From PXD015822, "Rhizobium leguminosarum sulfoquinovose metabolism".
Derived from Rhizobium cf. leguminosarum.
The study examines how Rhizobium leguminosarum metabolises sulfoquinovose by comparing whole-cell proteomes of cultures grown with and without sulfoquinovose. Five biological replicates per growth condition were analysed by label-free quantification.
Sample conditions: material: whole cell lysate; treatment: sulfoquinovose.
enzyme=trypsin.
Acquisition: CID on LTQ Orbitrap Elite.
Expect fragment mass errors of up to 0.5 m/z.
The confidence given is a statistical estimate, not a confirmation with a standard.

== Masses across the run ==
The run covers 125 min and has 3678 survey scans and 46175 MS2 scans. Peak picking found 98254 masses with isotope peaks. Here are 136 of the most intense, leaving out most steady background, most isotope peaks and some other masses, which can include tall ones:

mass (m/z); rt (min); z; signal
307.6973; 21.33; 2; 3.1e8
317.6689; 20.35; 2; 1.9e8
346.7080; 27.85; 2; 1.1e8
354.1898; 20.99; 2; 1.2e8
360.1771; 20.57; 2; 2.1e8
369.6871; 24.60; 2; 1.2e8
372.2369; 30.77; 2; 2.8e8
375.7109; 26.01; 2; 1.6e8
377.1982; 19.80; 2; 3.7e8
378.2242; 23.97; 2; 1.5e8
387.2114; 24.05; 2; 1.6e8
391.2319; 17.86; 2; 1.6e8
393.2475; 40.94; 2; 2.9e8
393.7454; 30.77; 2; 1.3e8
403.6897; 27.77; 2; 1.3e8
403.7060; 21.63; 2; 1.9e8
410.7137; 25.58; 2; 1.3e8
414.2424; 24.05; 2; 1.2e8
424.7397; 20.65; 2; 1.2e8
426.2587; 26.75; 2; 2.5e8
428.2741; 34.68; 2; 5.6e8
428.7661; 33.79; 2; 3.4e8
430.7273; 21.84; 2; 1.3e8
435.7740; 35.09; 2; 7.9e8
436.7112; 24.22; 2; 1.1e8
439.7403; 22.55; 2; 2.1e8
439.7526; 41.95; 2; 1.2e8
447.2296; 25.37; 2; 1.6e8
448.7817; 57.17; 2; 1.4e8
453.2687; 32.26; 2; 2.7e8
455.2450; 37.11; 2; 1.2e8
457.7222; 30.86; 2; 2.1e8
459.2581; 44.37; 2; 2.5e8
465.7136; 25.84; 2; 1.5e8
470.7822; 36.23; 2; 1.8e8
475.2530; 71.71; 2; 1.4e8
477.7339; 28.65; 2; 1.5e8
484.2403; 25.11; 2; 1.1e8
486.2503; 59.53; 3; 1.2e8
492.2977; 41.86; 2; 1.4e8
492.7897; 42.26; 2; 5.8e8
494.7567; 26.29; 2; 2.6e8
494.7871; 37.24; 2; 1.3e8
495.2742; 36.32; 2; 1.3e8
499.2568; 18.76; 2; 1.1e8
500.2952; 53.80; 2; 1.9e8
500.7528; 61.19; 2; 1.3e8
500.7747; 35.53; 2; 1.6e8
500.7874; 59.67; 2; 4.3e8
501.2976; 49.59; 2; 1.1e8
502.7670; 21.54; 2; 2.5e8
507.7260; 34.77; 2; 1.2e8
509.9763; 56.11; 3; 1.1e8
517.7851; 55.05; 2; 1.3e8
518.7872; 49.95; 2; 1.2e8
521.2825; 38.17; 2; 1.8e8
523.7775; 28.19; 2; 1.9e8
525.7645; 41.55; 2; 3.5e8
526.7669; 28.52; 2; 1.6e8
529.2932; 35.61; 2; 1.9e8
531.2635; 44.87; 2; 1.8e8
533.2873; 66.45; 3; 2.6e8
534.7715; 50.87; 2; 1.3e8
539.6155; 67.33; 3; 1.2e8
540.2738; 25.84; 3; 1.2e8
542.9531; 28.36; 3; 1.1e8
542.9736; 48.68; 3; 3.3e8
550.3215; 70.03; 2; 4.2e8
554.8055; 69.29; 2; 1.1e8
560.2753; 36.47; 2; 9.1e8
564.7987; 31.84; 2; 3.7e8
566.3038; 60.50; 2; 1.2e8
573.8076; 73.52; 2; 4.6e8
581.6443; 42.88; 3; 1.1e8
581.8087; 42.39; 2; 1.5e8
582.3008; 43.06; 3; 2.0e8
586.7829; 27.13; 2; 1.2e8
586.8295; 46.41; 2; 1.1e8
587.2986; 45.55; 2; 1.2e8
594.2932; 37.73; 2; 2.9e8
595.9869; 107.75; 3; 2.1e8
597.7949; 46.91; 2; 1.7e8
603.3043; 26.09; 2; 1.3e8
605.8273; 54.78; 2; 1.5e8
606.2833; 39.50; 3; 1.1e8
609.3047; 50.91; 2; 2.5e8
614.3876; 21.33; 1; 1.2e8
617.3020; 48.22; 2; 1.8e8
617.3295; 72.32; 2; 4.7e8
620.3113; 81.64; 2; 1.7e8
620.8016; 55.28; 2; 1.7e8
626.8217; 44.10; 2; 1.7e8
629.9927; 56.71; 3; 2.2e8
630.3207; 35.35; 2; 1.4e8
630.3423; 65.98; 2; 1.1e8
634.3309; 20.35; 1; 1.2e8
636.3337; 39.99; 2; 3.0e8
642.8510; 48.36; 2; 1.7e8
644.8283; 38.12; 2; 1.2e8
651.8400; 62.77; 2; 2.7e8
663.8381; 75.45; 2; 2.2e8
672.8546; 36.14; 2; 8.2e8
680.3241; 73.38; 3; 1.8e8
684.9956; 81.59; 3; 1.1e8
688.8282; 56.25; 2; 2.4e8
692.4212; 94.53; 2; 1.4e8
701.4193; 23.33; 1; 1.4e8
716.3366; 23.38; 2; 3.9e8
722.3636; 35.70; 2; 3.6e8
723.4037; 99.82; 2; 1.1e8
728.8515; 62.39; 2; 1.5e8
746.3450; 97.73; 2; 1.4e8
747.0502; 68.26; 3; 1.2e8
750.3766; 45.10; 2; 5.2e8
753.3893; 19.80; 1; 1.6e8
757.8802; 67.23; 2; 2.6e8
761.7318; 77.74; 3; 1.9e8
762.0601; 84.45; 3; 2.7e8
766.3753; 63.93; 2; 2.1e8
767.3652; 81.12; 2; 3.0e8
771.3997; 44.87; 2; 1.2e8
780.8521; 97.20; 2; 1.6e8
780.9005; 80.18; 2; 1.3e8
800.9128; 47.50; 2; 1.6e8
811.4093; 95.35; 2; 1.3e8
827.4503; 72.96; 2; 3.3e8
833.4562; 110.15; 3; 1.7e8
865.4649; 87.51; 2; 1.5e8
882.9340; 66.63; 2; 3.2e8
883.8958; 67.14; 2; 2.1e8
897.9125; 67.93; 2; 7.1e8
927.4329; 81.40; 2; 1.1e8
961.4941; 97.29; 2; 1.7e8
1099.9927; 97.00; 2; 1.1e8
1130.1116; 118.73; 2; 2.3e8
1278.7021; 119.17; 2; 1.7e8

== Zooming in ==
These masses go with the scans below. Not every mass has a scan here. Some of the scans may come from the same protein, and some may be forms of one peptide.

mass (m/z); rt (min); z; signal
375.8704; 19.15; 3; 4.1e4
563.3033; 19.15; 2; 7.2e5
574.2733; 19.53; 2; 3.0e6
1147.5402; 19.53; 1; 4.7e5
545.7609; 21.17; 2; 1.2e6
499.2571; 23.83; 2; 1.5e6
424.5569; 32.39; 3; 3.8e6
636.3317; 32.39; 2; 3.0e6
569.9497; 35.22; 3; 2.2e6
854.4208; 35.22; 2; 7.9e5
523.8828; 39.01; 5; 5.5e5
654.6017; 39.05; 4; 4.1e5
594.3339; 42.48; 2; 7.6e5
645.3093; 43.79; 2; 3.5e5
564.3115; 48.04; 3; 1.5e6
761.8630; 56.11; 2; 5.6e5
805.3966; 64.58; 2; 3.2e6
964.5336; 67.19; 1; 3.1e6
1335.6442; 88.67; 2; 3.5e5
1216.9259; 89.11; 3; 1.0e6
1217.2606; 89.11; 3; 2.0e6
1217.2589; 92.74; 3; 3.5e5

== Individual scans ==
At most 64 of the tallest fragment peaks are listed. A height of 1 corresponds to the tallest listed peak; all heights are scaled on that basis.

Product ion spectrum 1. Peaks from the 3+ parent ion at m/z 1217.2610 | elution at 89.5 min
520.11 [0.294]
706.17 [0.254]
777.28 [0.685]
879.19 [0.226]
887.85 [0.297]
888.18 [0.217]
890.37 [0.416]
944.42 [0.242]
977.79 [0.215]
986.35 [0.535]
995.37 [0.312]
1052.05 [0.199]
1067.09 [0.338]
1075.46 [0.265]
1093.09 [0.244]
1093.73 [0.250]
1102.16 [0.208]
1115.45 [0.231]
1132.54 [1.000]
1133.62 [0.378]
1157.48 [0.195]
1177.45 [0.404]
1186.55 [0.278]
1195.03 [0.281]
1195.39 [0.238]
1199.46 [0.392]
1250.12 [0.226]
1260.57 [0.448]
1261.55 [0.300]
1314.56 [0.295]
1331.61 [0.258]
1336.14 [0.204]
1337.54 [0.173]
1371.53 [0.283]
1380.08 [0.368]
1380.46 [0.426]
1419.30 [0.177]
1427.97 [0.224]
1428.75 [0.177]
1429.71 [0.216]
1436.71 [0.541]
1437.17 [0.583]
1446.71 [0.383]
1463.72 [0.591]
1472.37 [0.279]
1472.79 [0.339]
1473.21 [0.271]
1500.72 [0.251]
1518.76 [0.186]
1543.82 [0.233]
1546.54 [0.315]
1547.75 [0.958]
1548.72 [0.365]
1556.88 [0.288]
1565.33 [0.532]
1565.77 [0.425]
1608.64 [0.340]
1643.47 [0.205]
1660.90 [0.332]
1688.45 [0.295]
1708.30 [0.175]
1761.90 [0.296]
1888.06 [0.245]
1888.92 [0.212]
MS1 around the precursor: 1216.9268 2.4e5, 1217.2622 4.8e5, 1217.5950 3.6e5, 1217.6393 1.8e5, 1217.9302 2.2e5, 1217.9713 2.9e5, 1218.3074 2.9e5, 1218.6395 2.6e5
Fragment annotation: y6 at 520.11 | y8 at 777.28 | y9 at 890.37 | y11 at 1075.46 | y12 at 1132.54 | y13 at 1260.57 | y14 at 1331.61 | y15 at 1446.71 | y16 at 1547.75 | y17 at 1660.90 | y18 at 1761.90 | y30^2 at 1546.54 | b13 at 1314.56 | b17^2 at 887.85 | b19^2 at 995.37 | b23^2 at 1195.03 | b27^2 at 1380.46 | b28^2 at 1437.17 | b29^2 at 1472.37 | b30^2 at 1565.33 | b31^2 at 1608.64 | y12-17 at 1115.45 | y15-17 at 1429.71 | b21-18^2 at 1093.09 | b24-18^2 at 1250.12 | b32-18^2 at 1643.47 | b18^2 or y10-17 at 944.42 | b21^2 or y22-18^2 at 1102.16 | b23-17^2 or b23-18^2 at 1186.55 | y12+i at 1133.62 | y13+i at 1261.55 | y16+i at 1548.72
Candidate peptides:
1. NISSGVAHVNSTFNNTMITITDAQGNAIAWSSAGAK as its M+1 isotope [fair, 75%]
2. NISSGVAHVNSTFN[+0.9840]NTMITITDAQGNAIAWSSAGAK [speculative, 5%]
Source protein: Small ribosomal subunit protein uS11 (rpsK, B5ZZ56, Rhizobium leguminosarum), if the peptide is right

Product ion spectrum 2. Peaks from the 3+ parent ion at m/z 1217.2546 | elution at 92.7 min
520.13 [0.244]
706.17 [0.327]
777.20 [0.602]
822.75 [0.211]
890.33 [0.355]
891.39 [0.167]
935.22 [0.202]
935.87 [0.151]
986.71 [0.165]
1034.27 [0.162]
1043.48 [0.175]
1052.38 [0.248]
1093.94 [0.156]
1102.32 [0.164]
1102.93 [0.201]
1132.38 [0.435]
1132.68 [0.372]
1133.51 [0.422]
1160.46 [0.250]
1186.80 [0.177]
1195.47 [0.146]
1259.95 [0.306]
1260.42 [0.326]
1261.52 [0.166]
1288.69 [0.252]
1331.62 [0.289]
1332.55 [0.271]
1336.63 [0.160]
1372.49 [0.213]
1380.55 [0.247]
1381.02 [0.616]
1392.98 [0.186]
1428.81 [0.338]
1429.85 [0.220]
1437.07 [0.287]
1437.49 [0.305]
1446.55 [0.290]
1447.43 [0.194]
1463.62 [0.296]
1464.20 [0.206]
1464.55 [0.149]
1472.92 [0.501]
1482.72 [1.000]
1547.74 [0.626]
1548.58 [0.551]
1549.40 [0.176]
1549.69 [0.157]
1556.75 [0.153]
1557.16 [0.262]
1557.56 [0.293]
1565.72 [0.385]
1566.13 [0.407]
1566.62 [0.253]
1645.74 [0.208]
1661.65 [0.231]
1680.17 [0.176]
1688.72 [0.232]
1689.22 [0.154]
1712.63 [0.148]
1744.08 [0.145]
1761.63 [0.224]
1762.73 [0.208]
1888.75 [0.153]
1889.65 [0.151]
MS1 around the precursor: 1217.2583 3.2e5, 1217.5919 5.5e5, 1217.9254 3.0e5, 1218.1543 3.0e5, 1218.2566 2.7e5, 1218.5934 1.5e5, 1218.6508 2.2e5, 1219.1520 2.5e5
Fragment annotation: y6 at 520.13 | y7 at 706.17 | y8 at 777.20 | y9 at 890.33 | y12 at 1132.38 | y13 at 1260.42 | y14 at 1331.62 | y15 at 1446.55 | y16 at 1547.74 | y18 at 1761.63 | y27^2 at 1392.98 | b16^2 at 822.75 | b18 at 1888.75 | b20^2 at 1052.38 | b23^2 at 1195.47 | b24^2 at 1259.95 | b27^2 at 1381.02 | b28^2 at 1437.49 | b29^2 at 1472.92 | b30^2 at 1566.13 | b33^2 at 1688.72 | b18-18^2 at 935.87 | b29-18^2 at 1463.62 | b30-18^2 at 1556.75 | y9+i at 891.39 | y13+i at 1261.52 | y14+i at 1332.55 | y15+i at 1447.43 | y16+i at 1548.58 | y18+i at 1762.73 | b18+i at 1889.65
Candidate peptides:
1. NISSGVAHVNSTFN[+0.9840]NTMITITDAQGNAIAWSSAGAK [speculative, 30%]
2. NISSGVAHVN[+0.9840]STFNNTMITITDAQGNAIAWSSAGAK [speculative, 20%]
3. NISSGVAHVNSTFNN[+0.9840]TMITITDAQGNAIAWSSAGAK [speculative, 15%]
4. N[+0.9840]ISSGVAHVNSTFNNTMITITDAQGNAIAWSSAGAK [speculative, 15%]
Source protein: Small ribosomal subunit protein uS11 (rpsK, B5ZZ56, Rhizobium leguminosarum), if the peptide is right

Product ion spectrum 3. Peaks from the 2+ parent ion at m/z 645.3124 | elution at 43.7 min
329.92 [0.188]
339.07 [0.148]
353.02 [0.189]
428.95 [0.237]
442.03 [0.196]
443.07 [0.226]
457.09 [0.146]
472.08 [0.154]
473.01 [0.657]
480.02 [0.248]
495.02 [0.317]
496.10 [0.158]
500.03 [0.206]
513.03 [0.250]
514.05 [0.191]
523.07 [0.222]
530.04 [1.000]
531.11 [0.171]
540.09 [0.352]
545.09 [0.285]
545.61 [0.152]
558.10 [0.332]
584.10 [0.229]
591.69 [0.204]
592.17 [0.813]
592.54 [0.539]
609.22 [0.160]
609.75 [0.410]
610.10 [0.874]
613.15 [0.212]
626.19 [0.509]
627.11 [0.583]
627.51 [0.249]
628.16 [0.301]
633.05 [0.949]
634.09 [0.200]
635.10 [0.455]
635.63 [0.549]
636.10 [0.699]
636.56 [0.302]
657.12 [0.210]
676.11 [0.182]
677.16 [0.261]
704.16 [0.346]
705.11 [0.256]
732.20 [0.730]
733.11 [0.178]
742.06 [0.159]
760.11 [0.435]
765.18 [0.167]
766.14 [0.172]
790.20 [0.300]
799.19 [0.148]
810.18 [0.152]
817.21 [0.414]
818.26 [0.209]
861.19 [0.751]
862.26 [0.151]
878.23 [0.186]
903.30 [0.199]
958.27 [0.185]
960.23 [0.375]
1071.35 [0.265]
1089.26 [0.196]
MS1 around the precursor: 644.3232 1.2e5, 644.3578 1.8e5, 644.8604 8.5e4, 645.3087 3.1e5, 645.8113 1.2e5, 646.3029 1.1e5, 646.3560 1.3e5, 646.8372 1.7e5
Fragment annotation: y5 at 473.01 | y6 at 530.04 | y7 at 633.05 | y8 at 732.20 | y9 at 861.19 | y10 at 960.23 | y11 at 1089.26 | y11^2 at 545.09 | b3 at 329.92 | b4 at 428.95 | b5 at 558.10 | b6 at 657.12 | b7 at 760.11 | b8 at 817.21 | y6-17 at 513.03 | b5-18 at 540.09 | b7-18 at 742.06 | b8-18 at 799.19 | precursor-18^2 at 636.10 | y6+i at 531.11 | y7+i at 634.09 | y8+i at 733.11 | b8+i at 818.26 | y9+i at 862.26
Candidate peptides:
1. SLEVEVCGPGSGR [firm, 99%]
Source protein: Small ribosomal subunit protein uS11 (rpsK, B5ZZ56, Rhizobium leguminosarum)

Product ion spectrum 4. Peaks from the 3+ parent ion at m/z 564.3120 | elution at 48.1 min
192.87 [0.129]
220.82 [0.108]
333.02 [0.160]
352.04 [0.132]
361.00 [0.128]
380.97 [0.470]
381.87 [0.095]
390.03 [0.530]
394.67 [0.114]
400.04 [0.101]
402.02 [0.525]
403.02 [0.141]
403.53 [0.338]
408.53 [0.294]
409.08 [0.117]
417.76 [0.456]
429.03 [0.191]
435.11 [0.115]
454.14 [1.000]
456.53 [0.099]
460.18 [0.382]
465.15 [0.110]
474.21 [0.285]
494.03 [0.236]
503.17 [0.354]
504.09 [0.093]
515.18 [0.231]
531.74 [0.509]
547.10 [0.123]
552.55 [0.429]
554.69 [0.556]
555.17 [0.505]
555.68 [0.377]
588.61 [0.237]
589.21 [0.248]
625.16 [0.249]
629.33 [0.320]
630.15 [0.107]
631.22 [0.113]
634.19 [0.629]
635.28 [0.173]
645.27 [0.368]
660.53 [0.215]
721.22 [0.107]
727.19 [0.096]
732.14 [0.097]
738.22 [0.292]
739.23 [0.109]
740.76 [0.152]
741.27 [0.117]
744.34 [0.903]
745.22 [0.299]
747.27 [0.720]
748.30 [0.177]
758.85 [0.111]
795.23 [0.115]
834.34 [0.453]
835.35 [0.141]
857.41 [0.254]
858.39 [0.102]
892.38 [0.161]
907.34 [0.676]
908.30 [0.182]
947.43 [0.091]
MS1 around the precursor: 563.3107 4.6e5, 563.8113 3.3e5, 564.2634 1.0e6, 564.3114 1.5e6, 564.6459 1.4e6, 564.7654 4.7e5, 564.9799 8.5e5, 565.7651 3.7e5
Fragment annotation: y4 at 515.18 | y5 at 629.33 | y6 at 744.34 | y7 at 857.41 | y13^2 at 740.76 | b4 at 435.11 | b7 at 721.22 | b8 at 834.34 | b8^2 at 417.76 | b9 at 947.43 | b9^2 at 474.21 | b10^2 at 531.74 | b11^2 at 589.21 | b12^2 at 645.27 | b14^2 at 758.85 | y5+i at 630.15 | y6+i at 745.22 | b8+i at 835.35 | y7+i at 858.39
Candidate peptides:
1. PLSHQGTLIDNIQVR [firm, 99%]
Source protein: Peptidase M29 (A4U53_30925, A0A179BFF3, Rhizobium leguminosarum)

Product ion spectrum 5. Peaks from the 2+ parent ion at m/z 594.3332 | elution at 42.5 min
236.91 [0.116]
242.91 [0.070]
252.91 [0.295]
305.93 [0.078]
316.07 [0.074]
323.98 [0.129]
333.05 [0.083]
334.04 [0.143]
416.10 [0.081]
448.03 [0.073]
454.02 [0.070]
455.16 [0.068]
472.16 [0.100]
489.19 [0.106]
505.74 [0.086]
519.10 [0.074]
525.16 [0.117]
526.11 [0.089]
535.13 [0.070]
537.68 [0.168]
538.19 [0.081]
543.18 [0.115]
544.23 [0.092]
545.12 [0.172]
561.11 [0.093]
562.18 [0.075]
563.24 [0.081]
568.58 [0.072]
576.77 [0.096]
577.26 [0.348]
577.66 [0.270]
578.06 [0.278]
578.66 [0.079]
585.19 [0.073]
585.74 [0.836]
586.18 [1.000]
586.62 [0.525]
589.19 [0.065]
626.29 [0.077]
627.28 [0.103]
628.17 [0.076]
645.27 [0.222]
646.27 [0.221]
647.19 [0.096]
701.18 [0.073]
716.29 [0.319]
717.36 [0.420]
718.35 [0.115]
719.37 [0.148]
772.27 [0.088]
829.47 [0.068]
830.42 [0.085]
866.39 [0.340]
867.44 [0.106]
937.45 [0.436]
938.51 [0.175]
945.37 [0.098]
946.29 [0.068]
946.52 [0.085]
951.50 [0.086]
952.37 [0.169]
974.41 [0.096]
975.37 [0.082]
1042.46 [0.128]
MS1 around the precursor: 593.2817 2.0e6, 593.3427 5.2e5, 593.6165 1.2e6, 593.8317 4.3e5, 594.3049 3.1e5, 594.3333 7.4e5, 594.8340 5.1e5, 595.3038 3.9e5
Fragment annotation: y4 at 416.10 | y7 at 645.27 | y8 at 716.29 | b5 at 472.16 | b6 at 543.18 | b9 at 772.27 | y7-18 at 627.28 | b5-18 at 454.02 | b6-18 at 525.16 | precursor-18^2 at 585.74 | precursor-17^2 at 586.18
Candidate peptides:
1. VSATLAGGDGLVK [tentative, 60%]
Source protein: beta-mannosidase (GR257_08905, A0A7K3VDR3, Rhizobium leguminosarum), if the peptide is right

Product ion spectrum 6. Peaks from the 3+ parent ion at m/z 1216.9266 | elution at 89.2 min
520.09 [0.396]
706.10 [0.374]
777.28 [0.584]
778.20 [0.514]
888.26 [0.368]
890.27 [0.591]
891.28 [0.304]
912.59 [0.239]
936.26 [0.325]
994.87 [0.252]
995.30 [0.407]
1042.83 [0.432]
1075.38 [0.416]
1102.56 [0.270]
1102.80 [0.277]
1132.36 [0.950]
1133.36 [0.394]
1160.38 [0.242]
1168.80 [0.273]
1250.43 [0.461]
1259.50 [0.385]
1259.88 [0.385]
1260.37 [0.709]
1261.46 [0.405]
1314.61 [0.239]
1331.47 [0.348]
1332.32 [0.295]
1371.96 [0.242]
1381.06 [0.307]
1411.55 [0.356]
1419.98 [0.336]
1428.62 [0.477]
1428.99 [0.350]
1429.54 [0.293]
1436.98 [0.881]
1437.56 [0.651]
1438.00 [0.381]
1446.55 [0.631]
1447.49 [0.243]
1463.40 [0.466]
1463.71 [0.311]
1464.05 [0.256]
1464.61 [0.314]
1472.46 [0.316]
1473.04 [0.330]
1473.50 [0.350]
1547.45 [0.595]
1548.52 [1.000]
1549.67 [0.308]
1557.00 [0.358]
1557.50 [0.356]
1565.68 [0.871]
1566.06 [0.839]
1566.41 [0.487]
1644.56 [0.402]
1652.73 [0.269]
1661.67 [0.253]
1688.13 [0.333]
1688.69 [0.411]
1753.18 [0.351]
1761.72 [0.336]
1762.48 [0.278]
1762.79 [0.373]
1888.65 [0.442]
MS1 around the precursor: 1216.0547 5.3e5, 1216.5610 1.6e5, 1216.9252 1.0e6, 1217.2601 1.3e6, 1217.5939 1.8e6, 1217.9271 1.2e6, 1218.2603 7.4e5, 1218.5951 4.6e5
Fragment annotation: y6 at 520.09 | y7 at 706.10 | y8 at 777.28 | y9 at 890.27 | y11 at 1075.38 | y12 at 1132.36 | y13 at 1260.37 | y14 at 1331.47 | y15 at 1446.55 | y16 at 1547.45 | y18 at 1761.72 | b13 at 1314.61 | b14 at 1428.62 | b19^2 at 995.30 | b24^2 at 1259.50 | b28^2 at 1436.98 | b29^2 at 1472.46 | b30^2 at 1565.68 | b32^2 at 1652.73 | b33^2 at 1688.13 | b27-17^2 at 1371.96 | b29-17^2 at 1464.05 | y9+i at 891.28 | y12+i at 1133.36 | y13+i at 1261.46 | y14+i at 1332.32 | y15+i at 1447.49
Candidate peptides:
1. NISSGVAHVNSTFNNTMITITDAQGNAIAWSSAGAK [good, 90%]
Source protein: Small ribosomal subunit protein uS11 (rpsK, B5ZZ56, Rhizobium leguminosarum)

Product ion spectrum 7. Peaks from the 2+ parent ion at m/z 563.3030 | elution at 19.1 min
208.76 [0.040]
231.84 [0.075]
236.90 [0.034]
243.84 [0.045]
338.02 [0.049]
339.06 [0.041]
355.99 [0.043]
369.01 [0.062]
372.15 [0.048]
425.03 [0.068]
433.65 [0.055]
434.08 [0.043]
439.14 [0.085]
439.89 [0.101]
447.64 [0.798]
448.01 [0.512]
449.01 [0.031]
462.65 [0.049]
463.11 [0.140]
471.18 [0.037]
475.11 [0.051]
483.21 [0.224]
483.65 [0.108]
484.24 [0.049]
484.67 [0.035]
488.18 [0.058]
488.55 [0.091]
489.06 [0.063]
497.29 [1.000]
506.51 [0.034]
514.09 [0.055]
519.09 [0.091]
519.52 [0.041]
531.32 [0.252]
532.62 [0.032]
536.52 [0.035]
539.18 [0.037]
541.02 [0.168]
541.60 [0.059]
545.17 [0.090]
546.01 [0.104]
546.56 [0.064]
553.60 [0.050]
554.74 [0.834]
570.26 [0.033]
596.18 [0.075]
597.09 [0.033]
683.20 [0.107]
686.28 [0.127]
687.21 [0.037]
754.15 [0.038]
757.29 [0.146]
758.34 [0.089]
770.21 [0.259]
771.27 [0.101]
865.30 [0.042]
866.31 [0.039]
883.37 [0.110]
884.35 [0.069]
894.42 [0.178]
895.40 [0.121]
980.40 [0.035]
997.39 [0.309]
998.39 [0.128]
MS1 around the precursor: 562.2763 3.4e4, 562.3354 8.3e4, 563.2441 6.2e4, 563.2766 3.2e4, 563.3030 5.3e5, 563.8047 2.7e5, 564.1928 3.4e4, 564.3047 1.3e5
Fragment annotation: y3 at 369.01 | y5 at 539.18 | y6 at 596.18 | y7 at 683.20 | y8 at 770.21 | y9 at 883.37 | y10 at 997.39 | b3 at 355.99 | b7 at 686.28 | b8 at 757.29 | b9 at 894.42 | b9^2 at 447.64 | b10^2 at 497.29 | y9-18 at 865.30 | y10-17 at 980.40 | b3-18 at 338.02 | b6-17 at 570.26 | precursor-18^2 at 554.74 | y6+i at 597.09 | b7+i at 687.21 | b8+i at 758.34 | y8+i at 771.27 | y9+i at 884.35 | b9+i at 895.40 | y10+i at 998.39
Candidate peptides:
1. KNISSGVAHVN [firm, 99%]
Source protein: Small ribosomal subunit protein uS11 (rpsK, B5ZZ56, Rhizobium leguminosarum)

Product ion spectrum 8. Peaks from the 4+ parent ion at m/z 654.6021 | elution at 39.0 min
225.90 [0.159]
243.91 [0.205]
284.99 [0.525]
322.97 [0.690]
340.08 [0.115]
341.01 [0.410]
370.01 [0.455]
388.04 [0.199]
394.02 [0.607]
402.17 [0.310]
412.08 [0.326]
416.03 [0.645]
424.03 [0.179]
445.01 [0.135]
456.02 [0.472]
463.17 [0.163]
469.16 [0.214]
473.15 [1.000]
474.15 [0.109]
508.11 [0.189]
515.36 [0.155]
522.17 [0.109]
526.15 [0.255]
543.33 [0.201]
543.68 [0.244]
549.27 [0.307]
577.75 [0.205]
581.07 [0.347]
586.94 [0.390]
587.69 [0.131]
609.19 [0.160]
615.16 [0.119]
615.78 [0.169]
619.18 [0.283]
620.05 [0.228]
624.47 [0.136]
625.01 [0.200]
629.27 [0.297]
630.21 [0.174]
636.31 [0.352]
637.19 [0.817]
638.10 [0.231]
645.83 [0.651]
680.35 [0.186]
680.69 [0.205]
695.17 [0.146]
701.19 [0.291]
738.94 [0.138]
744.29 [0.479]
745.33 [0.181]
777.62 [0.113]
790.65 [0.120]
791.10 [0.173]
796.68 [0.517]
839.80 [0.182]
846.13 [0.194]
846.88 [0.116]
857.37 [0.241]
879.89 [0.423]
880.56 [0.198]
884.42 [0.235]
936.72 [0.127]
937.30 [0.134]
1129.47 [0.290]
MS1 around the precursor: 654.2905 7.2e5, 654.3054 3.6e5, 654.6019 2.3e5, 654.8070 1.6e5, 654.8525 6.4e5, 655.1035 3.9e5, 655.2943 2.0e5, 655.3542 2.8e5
Against scan 4, the neutral mass is about 924.47 Da heavier. Shared peaks include scan 4's y4, y5, y6 and y7. Shifted by that mass, divided by the ion's charge: scan 4's b8^2 to 879.89 (b17^2 here), b9^2 to 936.72 (b18^2 here).
Fragment annotation: y3 at 402.17 | y4 at 515.36 | y5 at 629.27 | y6 at 744.29 | y7 at 857.37 | y15^2 at 846.13 | y21^3 at 777.62 | y22^3 at 796.68 | b5 at 522.17 | b6 at 609.19 | b9^2 at 463.17 | b13^2 at 680.69 | b16^3 at 549.27 | b17^2 at 879.89 | b17^3 at 586.94 | b18^2 at 936.72 | b20^3 at 701.19 | b21^3 at 738.94 | y6+i at 745.33
Candidate peptides:
1. VEGHVSSTKPLSHQGTLIDNIQVR [firm, 99%]
Source protein: Peptidase M29 (A4U53_30925, A0A179BFF3, Rhizobium leguminosarum)

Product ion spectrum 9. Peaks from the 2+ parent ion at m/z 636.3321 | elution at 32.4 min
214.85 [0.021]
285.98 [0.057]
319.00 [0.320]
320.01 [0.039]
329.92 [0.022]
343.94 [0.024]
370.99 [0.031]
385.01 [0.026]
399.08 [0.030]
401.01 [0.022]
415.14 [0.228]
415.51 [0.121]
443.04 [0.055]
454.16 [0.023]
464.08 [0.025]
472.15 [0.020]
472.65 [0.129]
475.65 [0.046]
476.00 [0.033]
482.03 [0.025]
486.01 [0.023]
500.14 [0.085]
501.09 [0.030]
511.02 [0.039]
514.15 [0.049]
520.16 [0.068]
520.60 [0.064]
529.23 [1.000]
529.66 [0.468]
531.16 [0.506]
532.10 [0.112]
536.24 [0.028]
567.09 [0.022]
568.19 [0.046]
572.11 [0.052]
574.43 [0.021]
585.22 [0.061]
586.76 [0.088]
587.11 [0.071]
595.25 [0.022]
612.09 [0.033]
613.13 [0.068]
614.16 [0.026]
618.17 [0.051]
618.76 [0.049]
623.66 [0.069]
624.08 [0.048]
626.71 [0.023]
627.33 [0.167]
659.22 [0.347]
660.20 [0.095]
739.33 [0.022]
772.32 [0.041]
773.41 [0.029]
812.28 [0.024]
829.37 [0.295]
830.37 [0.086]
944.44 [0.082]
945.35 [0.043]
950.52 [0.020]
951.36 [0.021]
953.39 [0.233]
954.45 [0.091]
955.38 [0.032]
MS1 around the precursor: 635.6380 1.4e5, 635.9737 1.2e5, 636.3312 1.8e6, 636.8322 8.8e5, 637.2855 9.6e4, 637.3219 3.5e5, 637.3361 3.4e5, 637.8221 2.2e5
Fragment annotation: y3 at 319.00 | y5 at 531.16 | y6 at 659.22 | y7 at 772.32 | y8 at 829.37 | y8^2 at 415.51 | y9 at 944.44 | y9^2 at 472.65 | y10^2 at 529.23 | y11^2 at 586.76 | b4 at 443.04 | b5 at 500.14 | b9 at 953.39 | y5-17 at 514.15 | b6-18 at 595.25 | a5 at 472.15 | a6 at 585.22 | precursor-18^2 at 627.33 | b5+i at 501.09 | y5+i at 532.10 | y6+i at 660.20 | y8+i at 830.37 | y9+i at 945.35 | b9+i at 954.45
Candidate peptides:
1. VDIDGIKPDGSR [tentative, 50%]
2. VDIDGLKPDGSR [tentative, 50%]
Source protein: Peptidase M29 (A4U53_30925, A0A179BFF3, Rhizobium leguminosarum)

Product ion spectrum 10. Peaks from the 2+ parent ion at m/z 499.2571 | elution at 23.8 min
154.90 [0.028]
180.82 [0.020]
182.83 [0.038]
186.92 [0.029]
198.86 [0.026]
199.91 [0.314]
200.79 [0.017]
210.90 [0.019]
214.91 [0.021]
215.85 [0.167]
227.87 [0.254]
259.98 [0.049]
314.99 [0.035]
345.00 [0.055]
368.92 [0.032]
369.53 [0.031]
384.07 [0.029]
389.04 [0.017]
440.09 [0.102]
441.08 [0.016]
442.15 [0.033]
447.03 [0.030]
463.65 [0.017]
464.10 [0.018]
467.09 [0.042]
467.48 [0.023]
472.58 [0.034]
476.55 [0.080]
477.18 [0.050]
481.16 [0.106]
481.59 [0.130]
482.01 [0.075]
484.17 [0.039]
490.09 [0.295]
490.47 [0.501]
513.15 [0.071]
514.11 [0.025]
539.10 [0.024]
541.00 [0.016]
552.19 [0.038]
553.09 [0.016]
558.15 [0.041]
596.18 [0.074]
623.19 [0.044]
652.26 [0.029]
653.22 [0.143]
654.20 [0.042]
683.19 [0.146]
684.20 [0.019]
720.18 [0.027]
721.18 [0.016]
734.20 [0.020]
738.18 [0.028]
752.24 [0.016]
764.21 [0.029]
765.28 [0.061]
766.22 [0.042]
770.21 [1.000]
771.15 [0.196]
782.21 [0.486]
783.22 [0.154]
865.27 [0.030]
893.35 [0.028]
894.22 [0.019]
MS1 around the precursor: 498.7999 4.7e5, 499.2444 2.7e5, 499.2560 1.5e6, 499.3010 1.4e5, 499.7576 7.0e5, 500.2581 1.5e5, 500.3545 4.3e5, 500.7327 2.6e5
Compared with scan 7, this peptide measures about 128.09 Da lighter. Recurring here: scan 7's y3, y5, y6, y7 and y8. Moved by the same mass: scan 7's b3 to 227.87 (b2 here), b7 to 558.15 (b6 here), b9 to 766.22 (b8 here).
Fragment annotation: y3 at 368.92 | y4 at 440.09 | y5 at 539.10 | y6 at 596.18 | y7 at 683.19 | y8 at 770.21 | b2 at 227.87 | b3 at 314.99 | b6 at 558.15 | b8 at 766.22 | y2-17 at 214.91 | y8-18 at 752.24 | b4-18 at 384.07 | a2 at 199.91 | precursor-18^2 at 490.47 | y7+i at 684.20 | y8+i at 771.15
Candidate peptides:
1. NISSGVAHVN [firm, 99%]
Source protein: Small ribosomal subunit protein uS11 (rpsK, B5ZZ56, Rhizobium leguminosarum)

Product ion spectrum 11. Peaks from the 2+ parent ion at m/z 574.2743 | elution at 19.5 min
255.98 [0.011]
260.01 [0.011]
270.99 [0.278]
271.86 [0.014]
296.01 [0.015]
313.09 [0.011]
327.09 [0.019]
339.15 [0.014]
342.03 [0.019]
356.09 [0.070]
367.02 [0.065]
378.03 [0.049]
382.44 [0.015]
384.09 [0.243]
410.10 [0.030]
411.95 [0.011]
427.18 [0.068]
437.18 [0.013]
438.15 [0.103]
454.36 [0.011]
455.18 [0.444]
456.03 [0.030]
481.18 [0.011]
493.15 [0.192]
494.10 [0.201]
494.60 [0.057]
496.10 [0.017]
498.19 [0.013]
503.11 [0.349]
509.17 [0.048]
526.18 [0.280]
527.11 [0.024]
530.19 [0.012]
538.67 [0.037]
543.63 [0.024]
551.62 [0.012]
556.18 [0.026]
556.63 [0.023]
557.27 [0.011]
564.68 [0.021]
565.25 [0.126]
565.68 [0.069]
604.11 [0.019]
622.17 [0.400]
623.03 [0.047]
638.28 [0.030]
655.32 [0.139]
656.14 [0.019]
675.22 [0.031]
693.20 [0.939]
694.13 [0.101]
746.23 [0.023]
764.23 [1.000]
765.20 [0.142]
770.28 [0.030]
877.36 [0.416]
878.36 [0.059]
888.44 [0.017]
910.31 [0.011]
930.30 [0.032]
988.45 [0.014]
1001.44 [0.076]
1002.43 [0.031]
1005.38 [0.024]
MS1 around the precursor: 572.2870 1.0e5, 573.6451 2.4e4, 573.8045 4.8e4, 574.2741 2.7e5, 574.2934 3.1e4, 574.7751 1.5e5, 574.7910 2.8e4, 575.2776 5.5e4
Fragment annotation: y3 at 378.03 | y4 at 493.15 | y5 at 622.17 | y6 at 693.20 | y7 at 764.23 | y8 at 877.36 | y9 at 1005.38 | y9^2 at 503.11 | y10^2 at 538.67 | b3 at 270.99 | b4 at 384.09 | b5 at 455.18 | b6 at 526.18 | b7 at 655.32 | b8 at 770.28 | b9 at 930.30 | b10 at 1001.44 | y6-18 at 675.22 | y7-18 at 746.23 | y9-18^2 at 494.10 | b4-17 at 367.02 | b5-17 at 438.15 | b6-17 at 509.17 | b7-17 at 638.28 | a4 at 356.09 | a5 at 427.18 | precursor-18^2 at 565.25 | b5+i at 456.03 | b6+i at 527.11 | y5+i at 623.03 | b7+i at 656.14 | y6+i at 694.13 | y7+i at 765.20 | y8+i at 878.36 | b10+i at 1002.43
Candidate peptides:
1. AAQIAAEDC[+57.0215]AK [firm, 99%]
Source protein: Small ribosomal subunit protein uS11 (rpsK, B5ZZ56, Rhizobium leguminosarum)

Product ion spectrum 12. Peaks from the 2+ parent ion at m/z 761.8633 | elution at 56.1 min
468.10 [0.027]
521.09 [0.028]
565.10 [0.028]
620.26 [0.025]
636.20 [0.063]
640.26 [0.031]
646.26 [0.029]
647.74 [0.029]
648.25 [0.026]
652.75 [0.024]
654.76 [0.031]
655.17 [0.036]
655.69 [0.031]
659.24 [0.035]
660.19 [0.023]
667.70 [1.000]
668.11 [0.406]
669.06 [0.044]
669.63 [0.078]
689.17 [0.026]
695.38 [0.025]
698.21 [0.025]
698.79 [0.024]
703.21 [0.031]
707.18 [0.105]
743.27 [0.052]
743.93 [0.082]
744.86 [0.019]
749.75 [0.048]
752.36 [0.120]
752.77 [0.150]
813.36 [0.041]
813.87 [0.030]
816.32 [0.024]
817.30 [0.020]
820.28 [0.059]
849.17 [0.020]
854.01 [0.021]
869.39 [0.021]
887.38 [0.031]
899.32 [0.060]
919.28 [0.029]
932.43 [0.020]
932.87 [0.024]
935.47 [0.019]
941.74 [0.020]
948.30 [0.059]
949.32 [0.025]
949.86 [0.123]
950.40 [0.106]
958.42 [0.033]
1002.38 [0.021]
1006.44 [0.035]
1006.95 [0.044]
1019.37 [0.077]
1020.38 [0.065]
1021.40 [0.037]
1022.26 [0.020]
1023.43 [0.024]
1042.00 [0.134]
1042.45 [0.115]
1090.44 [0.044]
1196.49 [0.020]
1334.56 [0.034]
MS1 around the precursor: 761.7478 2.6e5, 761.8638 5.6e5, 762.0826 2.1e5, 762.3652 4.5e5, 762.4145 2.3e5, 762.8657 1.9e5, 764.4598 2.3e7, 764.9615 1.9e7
Fragment annotation: y5 at 565.10 | y6 at 636.20 | y7 at 707.18 | y8 at 820.28 | y9 at 948.30 | y10 at 1019.37 | y11 at 1090.44 | y13 at 1334.56 | y13^2 at 667.70 | b7 at 703.21 | b8 at 816.32 | b9 at 887.38 | b10 at 958.42 | y7-18 at 689.17 | y10-17 at 1002.38 | b9-18 at 869.39 | precursor-18^2 at 752.77 | y9+i at 949.32
Candidate peptides:
1. STPFAAQIAAEDCAK [firm, 99%]
Source protein: Small ribosomal subunit protein uS11 (rpsK, B5ZZ56, Rhizobium leguminosarum)

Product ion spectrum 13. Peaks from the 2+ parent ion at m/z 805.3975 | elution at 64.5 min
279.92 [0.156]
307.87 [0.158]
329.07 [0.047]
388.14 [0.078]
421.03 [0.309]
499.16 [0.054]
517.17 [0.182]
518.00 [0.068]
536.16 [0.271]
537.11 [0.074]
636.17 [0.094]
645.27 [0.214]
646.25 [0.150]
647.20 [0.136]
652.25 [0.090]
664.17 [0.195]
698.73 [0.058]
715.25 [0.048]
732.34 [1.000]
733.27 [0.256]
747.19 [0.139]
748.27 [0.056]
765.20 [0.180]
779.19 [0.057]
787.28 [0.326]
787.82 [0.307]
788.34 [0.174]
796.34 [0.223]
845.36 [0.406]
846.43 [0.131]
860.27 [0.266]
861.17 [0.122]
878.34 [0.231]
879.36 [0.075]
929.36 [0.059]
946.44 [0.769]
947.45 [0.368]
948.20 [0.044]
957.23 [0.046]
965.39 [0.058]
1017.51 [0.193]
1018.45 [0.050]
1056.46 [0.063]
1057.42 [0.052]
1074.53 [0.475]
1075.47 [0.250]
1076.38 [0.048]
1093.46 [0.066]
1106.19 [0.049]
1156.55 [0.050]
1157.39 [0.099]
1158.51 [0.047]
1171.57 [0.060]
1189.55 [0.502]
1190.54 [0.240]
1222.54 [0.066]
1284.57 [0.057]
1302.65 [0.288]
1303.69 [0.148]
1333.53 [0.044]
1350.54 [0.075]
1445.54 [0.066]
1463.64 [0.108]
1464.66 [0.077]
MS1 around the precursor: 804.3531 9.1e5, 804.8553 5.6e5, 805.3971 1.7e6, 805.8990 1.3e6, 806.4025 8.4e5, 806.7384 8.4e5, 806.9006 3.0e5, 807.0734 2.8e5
Fragment annotation: y3 at 388.14 | y4 at 517.17 | y5 at 645.27 | y6 at 732.34 | y7 at 845.36 | y8 at 946.44 | y9 at 1017.51 | y10 at 1074.53 | y11 at 1189.55 | y12 at 1302.65 | y12^2 at 652.25 | b3 at 421.03 | b4 at 536.16 | b6 at 664.17 | b7 at 765.20 | b8 at 878.34 | b9 at 965.39 | b10 at 1093.46 | b11 at 1222.54 | b12 at 1350.54 | b13 at 1463.64 | y4-18 at 499.16 | y6-17 at 715.25 | y8-17 at 929.36 | y10-18 at 1056.46 | y11-18 at 1171.57 | y12-18 at 1284.57 | b7-18 at 747.19 | b8-18 at 860.27 | b12-17 at 1333.53 | b13-18 at 1445.54 | a2 at 279.92 | a6 at 636.17 | precursor-18^2 at 796.34 | y4+i at 518.00 | b4+i at 537.11 | y6+i at 733.27 | y7+i at 846.43 | b8-18+i at 861.17 | b8+i at 879.36 | y8+i at 947.45 | y9+i at 1018.45 | y10+i at 1075.47 | y11+i at 1190.54 | y12+i at 1303.69 | b13+i at 1464.66
Candidate peptides:
1. C[+57.0215]FLDGATLSQEQIK [firm, 99%]
Source protein: Peptidase M29 (A4U53_30925, A0A179BFF3, Rhizobium leguminosarum)

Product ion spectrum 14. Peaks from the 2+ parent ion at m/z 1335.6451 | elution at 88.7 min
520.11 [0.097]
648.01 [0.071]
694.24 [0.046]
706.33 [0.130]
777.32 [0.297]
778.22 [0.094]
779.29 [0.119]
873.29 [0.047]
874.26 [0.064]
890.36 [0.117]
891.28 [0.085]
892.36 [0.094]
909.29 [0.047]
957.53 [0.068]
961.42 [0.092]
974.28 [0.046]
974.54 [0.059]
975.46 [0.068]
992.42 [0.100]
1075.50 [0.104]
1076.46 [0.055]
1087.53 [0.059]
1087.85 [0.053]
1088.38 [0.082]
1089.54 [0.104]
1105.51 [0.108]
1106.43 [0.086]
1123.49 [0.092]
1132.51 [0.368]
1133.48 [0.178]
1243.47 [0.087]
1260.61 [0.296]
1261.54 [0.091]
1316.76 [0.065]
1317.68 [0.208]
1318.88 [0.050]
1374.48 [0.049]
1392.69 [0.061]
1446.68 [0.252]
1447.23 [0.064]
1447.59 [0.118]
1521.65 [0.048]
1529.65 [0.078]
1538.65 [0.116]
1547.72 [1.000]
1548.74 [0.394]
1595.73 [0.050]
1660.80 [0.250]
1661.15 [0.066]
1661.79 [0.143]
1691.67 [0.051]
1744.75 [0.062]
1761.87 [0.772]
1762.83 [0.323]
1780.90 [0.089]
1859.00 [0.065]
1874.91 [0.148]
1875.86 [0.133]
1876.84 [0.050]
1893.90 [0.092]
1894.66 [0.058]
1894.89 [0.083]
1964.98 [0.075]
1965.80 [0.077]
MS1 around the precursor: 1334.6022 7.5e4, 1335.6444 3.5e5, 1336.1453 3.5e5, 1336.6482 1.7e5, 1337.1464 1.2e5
Compared with scan 6, the neutral mass is about 978.48 Da lighter. Recurring here: that scan's y8, y9, y11, y12, y13, y15, y16 and y18.
Fragment annotation: y6 at 520.11 | y7 at 706.33 | y8 at 777.32 | y9 at 890.36 | y10 at 961.42 | y11 at 1075.50 | y12 at 1132.51 | y13 at 1260.61 | y15 at 1446.68 | y16 at 1547.72 | y17 at 1660.80 | y18 at 1761.87 | y19 at 1874.91 | b8 at 909.29 | b10 at 1123.49 | b14 at 1538.65 | b15 at 1595.73 | b17 at 1780.90 | b18 at 1893.90 | b19 at 1964.98 | y13-17 at 1243.47 | y16-18 at 1529.65 | y18-17 at 1744.75 | b7-17 at 779.29 | b8-17 at 892.36 | b9-18 at 992.42 | b10-18 at 1105.51 | b13-18 at 1392.69 | b14-17 at 1521.65 | b16-18 at 1691.67 | y11+i at 1076.46 | y12+i at 1133.48 | y13+i at 1261.54 | y16+i at 1548.74 | y18+i at 1762.83 | b19+i at 1965.80
Candidate peptides:
1. STFNNTMITITDAQGNAIAWSSAGAK [firm, 99%]
Source protein: Small ribosomal subunit protein uS11 (rpsK, B5ZZ56, Rhizobium leguminosarum)

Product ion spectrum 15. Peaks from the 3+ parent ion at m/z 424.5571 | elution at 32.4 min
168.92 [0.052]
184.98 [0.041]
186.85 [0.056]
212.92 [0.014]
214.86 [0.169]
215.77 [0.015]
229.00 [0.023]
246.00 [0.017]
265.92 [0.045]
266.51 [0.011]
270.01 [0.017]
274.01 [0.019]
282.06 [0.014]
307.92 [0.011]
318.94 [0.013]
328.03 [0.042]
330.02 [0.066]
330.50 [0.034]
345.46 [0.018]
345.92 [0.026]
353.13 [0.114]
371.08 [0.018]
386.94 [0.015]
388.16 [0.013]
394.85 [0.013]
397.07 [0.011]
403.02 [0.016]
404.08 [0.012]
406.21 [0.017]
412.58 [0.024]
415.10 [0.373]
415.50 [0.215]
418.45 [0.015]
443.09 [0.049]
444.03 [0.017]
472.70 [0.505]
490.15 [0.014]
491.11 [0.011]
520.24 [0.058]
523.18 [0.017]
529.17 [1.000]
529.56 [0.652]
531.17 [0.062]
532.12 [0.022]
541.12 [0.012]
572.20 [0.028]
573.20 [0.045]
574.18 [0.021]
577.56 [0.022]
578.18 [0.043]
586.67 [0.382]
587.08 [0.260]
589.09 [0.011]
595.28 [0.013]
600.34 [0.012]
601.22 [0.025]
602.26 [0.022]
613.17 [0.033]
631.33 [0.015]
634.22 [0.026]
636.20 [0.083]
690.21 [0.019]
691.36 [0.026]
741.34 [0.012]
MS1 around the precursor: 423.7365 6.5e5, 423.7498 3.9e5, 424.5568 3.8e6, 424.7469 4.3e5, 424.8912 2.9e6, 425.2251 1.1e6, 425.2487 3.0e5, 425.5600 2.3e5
Fragment annotation: y5 at 531.17 | y6^2 at 330.02 | y8^2 at 415.10 | y9^2 at 472.70 | y10^2 at 529.17 | y10^3 at 353.13 | y11^2 at 586.67 | b3 at 328.03 | b4 at 443.09 | b6 at 613.17 | b4+i at 444.03 | y5+i at 532.12
Candidate peptides:
1. VDIDGIKPDGSR [tentative, 50%]
2. VDIDGLKPDGSR [tentative, 50%]
Source protein: Peptidase M29 (A4U53_30925, A0A179BFF3, Rhizobium leguminosarum)

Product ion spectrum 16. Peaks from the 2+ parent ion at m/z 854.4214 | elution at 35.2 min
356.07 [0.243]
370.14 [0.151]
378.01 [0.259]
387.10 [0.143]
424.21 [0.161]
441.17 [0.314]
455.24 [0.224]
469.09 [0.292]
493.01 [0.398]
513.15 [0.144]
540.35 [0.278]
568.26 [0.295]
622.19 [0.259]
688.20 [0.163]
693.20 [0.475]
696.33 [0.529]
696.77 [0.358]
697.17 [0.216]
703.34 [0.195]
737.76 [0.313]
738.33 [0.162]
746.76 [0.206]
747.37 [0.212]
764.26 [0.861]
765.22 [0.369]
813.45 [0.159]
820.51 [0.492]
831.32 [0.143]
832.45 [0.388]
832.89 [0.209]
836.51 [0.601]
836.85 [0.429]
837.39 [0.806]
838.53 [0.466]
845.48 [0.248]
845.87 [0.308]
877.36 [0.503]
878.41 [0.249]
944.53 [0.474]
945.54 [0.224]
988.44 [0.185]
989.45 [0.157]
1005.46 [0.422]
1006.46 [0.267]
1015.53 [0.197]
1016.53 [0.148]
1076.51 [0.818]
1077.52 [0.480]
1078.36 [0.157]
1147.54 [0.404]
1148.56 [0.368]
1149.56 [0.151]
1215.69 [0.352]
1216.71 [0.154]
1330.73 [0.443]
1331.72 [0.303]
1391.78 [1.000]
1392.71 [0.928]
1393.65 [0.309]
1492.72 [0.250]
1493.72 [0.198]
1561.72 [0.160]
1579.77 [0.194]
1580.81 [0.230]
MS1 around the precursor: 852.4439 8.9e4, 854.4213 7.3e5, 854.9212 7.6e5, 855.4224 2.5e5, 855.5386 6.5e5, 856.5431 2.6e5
Relative to scan 11, the neutral mass is about 560.29 Da heavier. The peaks in common include scan 11's y3, y4, y5, y6, y7, y8 and y9. Moved by the same mass: scan 11's b3 to 831.32 (b8 here), b4 to 944.53 (b9 here), b5 to 1015.53 (b10 here), b7 to 1215.69 (b12 here), b8 to 1330.73 (b13 here).
Fragment annotation: y3 at 378.01 | y4 at 493.01 | y5 at 622.19 | y6 at 693.20 | y7 at 764.26 | y8 at 877.36 | y9 at 1005.46 | y10 at 1076.51 | y11 at 1147.54 | y13 at 1391.78 | y13^2 at 696.33 | y14 at 1492.72 | y14^2 at 746.76 | y15 at 1579.77 | b7 at 703.34 | b8 at 831.32 | b9 at 944.53 | b10 at 1015.53 | b12 at 1215.69 | b13 at 1330.73 | b15 at 1561.72 | y9-17 at 988.44 | b8-18 at 813.45 | precursor-18^2 at 845.48 | y7+i at 765.22 | y8+i at 878.41 | b9+i at 945.54 | y9+i at 1006.46 | b10+i at 1016.53 | y10+i at 1077.52 | y11+i at 1148.56 | b12+i at 1216.71 | b13+i at 1331.72 | y13+i at 1392.71 | y14+i at 1493.72 | y15+i at 1580.81
Candidate peptides:
1. KSTPFAAQIAAEDC[+57.0215]AK [firm, 99%]
Source protein: Small ribosomal subunit protein uS11 (rpsK, B5ZZ56, Rhizobium leguminosarum)

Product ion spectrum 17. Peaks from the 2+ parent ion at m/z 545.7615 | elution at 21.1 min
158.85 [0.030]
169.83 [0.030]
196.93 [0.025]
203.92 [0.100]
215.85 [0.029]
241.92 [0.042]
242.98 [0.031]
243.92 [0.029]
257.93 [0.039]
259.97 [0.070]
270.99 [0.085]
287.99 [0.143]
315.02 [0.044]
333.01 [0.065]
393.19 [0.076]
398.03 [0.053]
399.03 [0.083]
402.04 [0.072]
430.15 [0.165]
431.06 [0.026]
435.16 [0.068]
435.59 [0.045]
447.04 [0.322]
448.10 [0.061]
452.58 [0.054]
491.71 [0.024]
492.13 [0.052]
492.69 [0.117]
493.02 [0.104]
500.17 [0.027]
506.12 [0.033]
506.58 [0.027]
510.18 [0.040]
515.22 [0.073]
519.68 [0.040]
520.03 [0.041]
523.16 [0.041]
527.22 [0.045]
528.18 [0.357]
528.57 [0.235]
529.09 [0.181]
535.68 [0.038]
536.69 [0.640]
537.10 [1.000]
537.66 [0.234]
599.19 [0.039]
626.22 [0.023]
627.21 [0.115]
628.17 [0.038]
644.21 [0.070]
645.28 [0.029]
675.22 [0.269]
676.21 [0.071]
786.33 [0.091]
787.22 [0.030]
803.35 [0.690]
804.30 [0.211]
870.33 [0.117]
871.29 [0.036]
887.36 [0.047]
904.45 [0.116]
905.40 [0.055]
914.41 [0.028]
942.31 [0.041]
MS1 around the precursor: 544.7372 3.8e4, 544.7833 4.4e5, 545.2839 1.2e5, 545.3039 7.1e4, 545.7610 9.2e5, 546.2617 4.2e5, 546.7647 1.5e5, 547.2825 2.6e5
Fragment annotation: y2 at 203.92 | y3 at 333.01 | y4 at 447.04 | y6 at 675.22 | y7 at 803.35 | y8 at 904.45 | b2 at 287.99 | b5 at 644.21 | y3-18 at 315.02 | y4-17 at 430.15 | y7-17 at 786.33 | b2-17 at 270.99 | b3-18 at 398.03 | b3-17 at 399.03 | b4-18 at 527.22 | b5-18 at 626.22 | b5-17 at 627.21 | b7-17 at 870.33 | a2 at 259.97 | b4-17 or y5-18 at 528.18 | precursor-18^2 at 537.10 | y4-17+i at 431.06 | y4+i at 448.10 | b5-17+i at 628.17 | b5+i at 645.28 | y6+i at 676.21 | y7-17+i at 787.22 | y7+i at 804.30 | b7-17+i at 871.29 | y8+i at 905.40
Candidate peptides:
1. WTQEVNEGK [firm, 99%]
Source protein: Acyl carrier protein AcpXL (acpXL, P0A2W5, Rhizobium leguminosarum)

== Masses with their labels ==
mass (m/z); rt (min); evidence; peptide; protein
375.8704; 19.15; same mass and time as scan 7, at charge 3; KNISSGVAHVN; rpsK
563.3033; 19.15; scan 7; KNISSGVAHVN; rpsK
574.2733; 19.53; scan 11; AAQIAAEDC[+57.0215]AK; rpsK
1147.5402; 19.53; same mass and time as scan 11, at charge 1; AAQIAAEDC[+57.0215]AK; rpsK
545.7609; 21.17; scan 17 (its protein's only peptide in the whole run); WTQEVNEGK; acpXL (rests on one peptide)
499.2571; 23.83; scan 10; NISSGVAHVN; rpsK
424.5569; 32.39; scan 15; VDIDGIKPDGSR (I or L uncertain); Peptidase M29 (A0A179BFF3)
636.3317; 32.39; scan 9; VDIDGIKPDGSR (I or L uncertain); Peptidase M29 (A0A179BFF3)
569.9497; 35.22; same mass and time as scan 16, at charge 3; KSTPFAAQIAAEDC[+57.0215]AK; rpsK
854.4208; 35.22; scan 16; KSTPFAAQIAAEDC[+57.0215]AK; rpsK
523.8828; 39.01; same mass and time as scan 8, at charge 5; VEGHVSSTKPLSHQGTLIDNIQVR; Peptidase M29 (A0A179BFF3)
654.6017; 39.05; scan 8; VEGHVSSTKPLSHQGTLIDNIQVR; Peptidase M29 (A0A179BFF3)
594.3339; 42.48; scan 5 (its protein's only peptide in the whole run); VSATLAGGDGLVK (uncertain); beta-mannosidase (A0A7K3VDR3), if the peptide is right (rests on one peptide)
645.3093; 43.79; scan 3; SLEVEVCGPGSGR; rpsK
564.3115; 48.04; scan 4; PLSHQGTLIDNIQVR; Peptidase M29 (A0A179BFF3)
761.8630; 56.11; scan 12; STPFAAQIAAEDCAK; rpsK
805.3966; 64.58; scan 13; C[+57.0215]FLDGATLSQEQIK; Peptidase M29 (A0A179BFF3)
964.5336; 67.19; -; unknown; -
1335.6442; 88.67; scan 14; STFNNTMITITDAQGNAIAWSSAGAK; rpsK
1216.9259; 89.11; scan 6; NISSGVAHVNSTFNNTMITITDAQGNAIAWSSAGAK; rpsK
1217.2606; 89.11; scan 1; NISSGVAHVNSTFNNTMITITDAQGNAIAWSSAGAK as its M+1 isotope (uncertain); rpsK, if the peptide is right
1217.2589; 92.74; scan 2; NISSGVAHVNSTFN[+0.9840]NTMITITDAQGNAIAWSSAGAK (only a guess); rpsK, if the peptide is right

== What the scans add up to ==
- Scans 3, 6, 7, 10, 11, 12, 14 and 16: 8 peptides of Small ribosomal subunit protein uS11 (rpsK, B5ZZ56, Rhizobium leguminosarum). These scans cover residues 14-50, 57-72 and 81-93 of its 129 residues. Scans 1 and 2 may belong here too.
- Scans 4, 8, 9, 13 and 15: 4 peptides of Peptidase M29 (A4U53_30925, A0A179BFF3, Rhizobium leguminosarum). These scans cover residues 268-291, 363-376 and 396-407 of its 417 residues.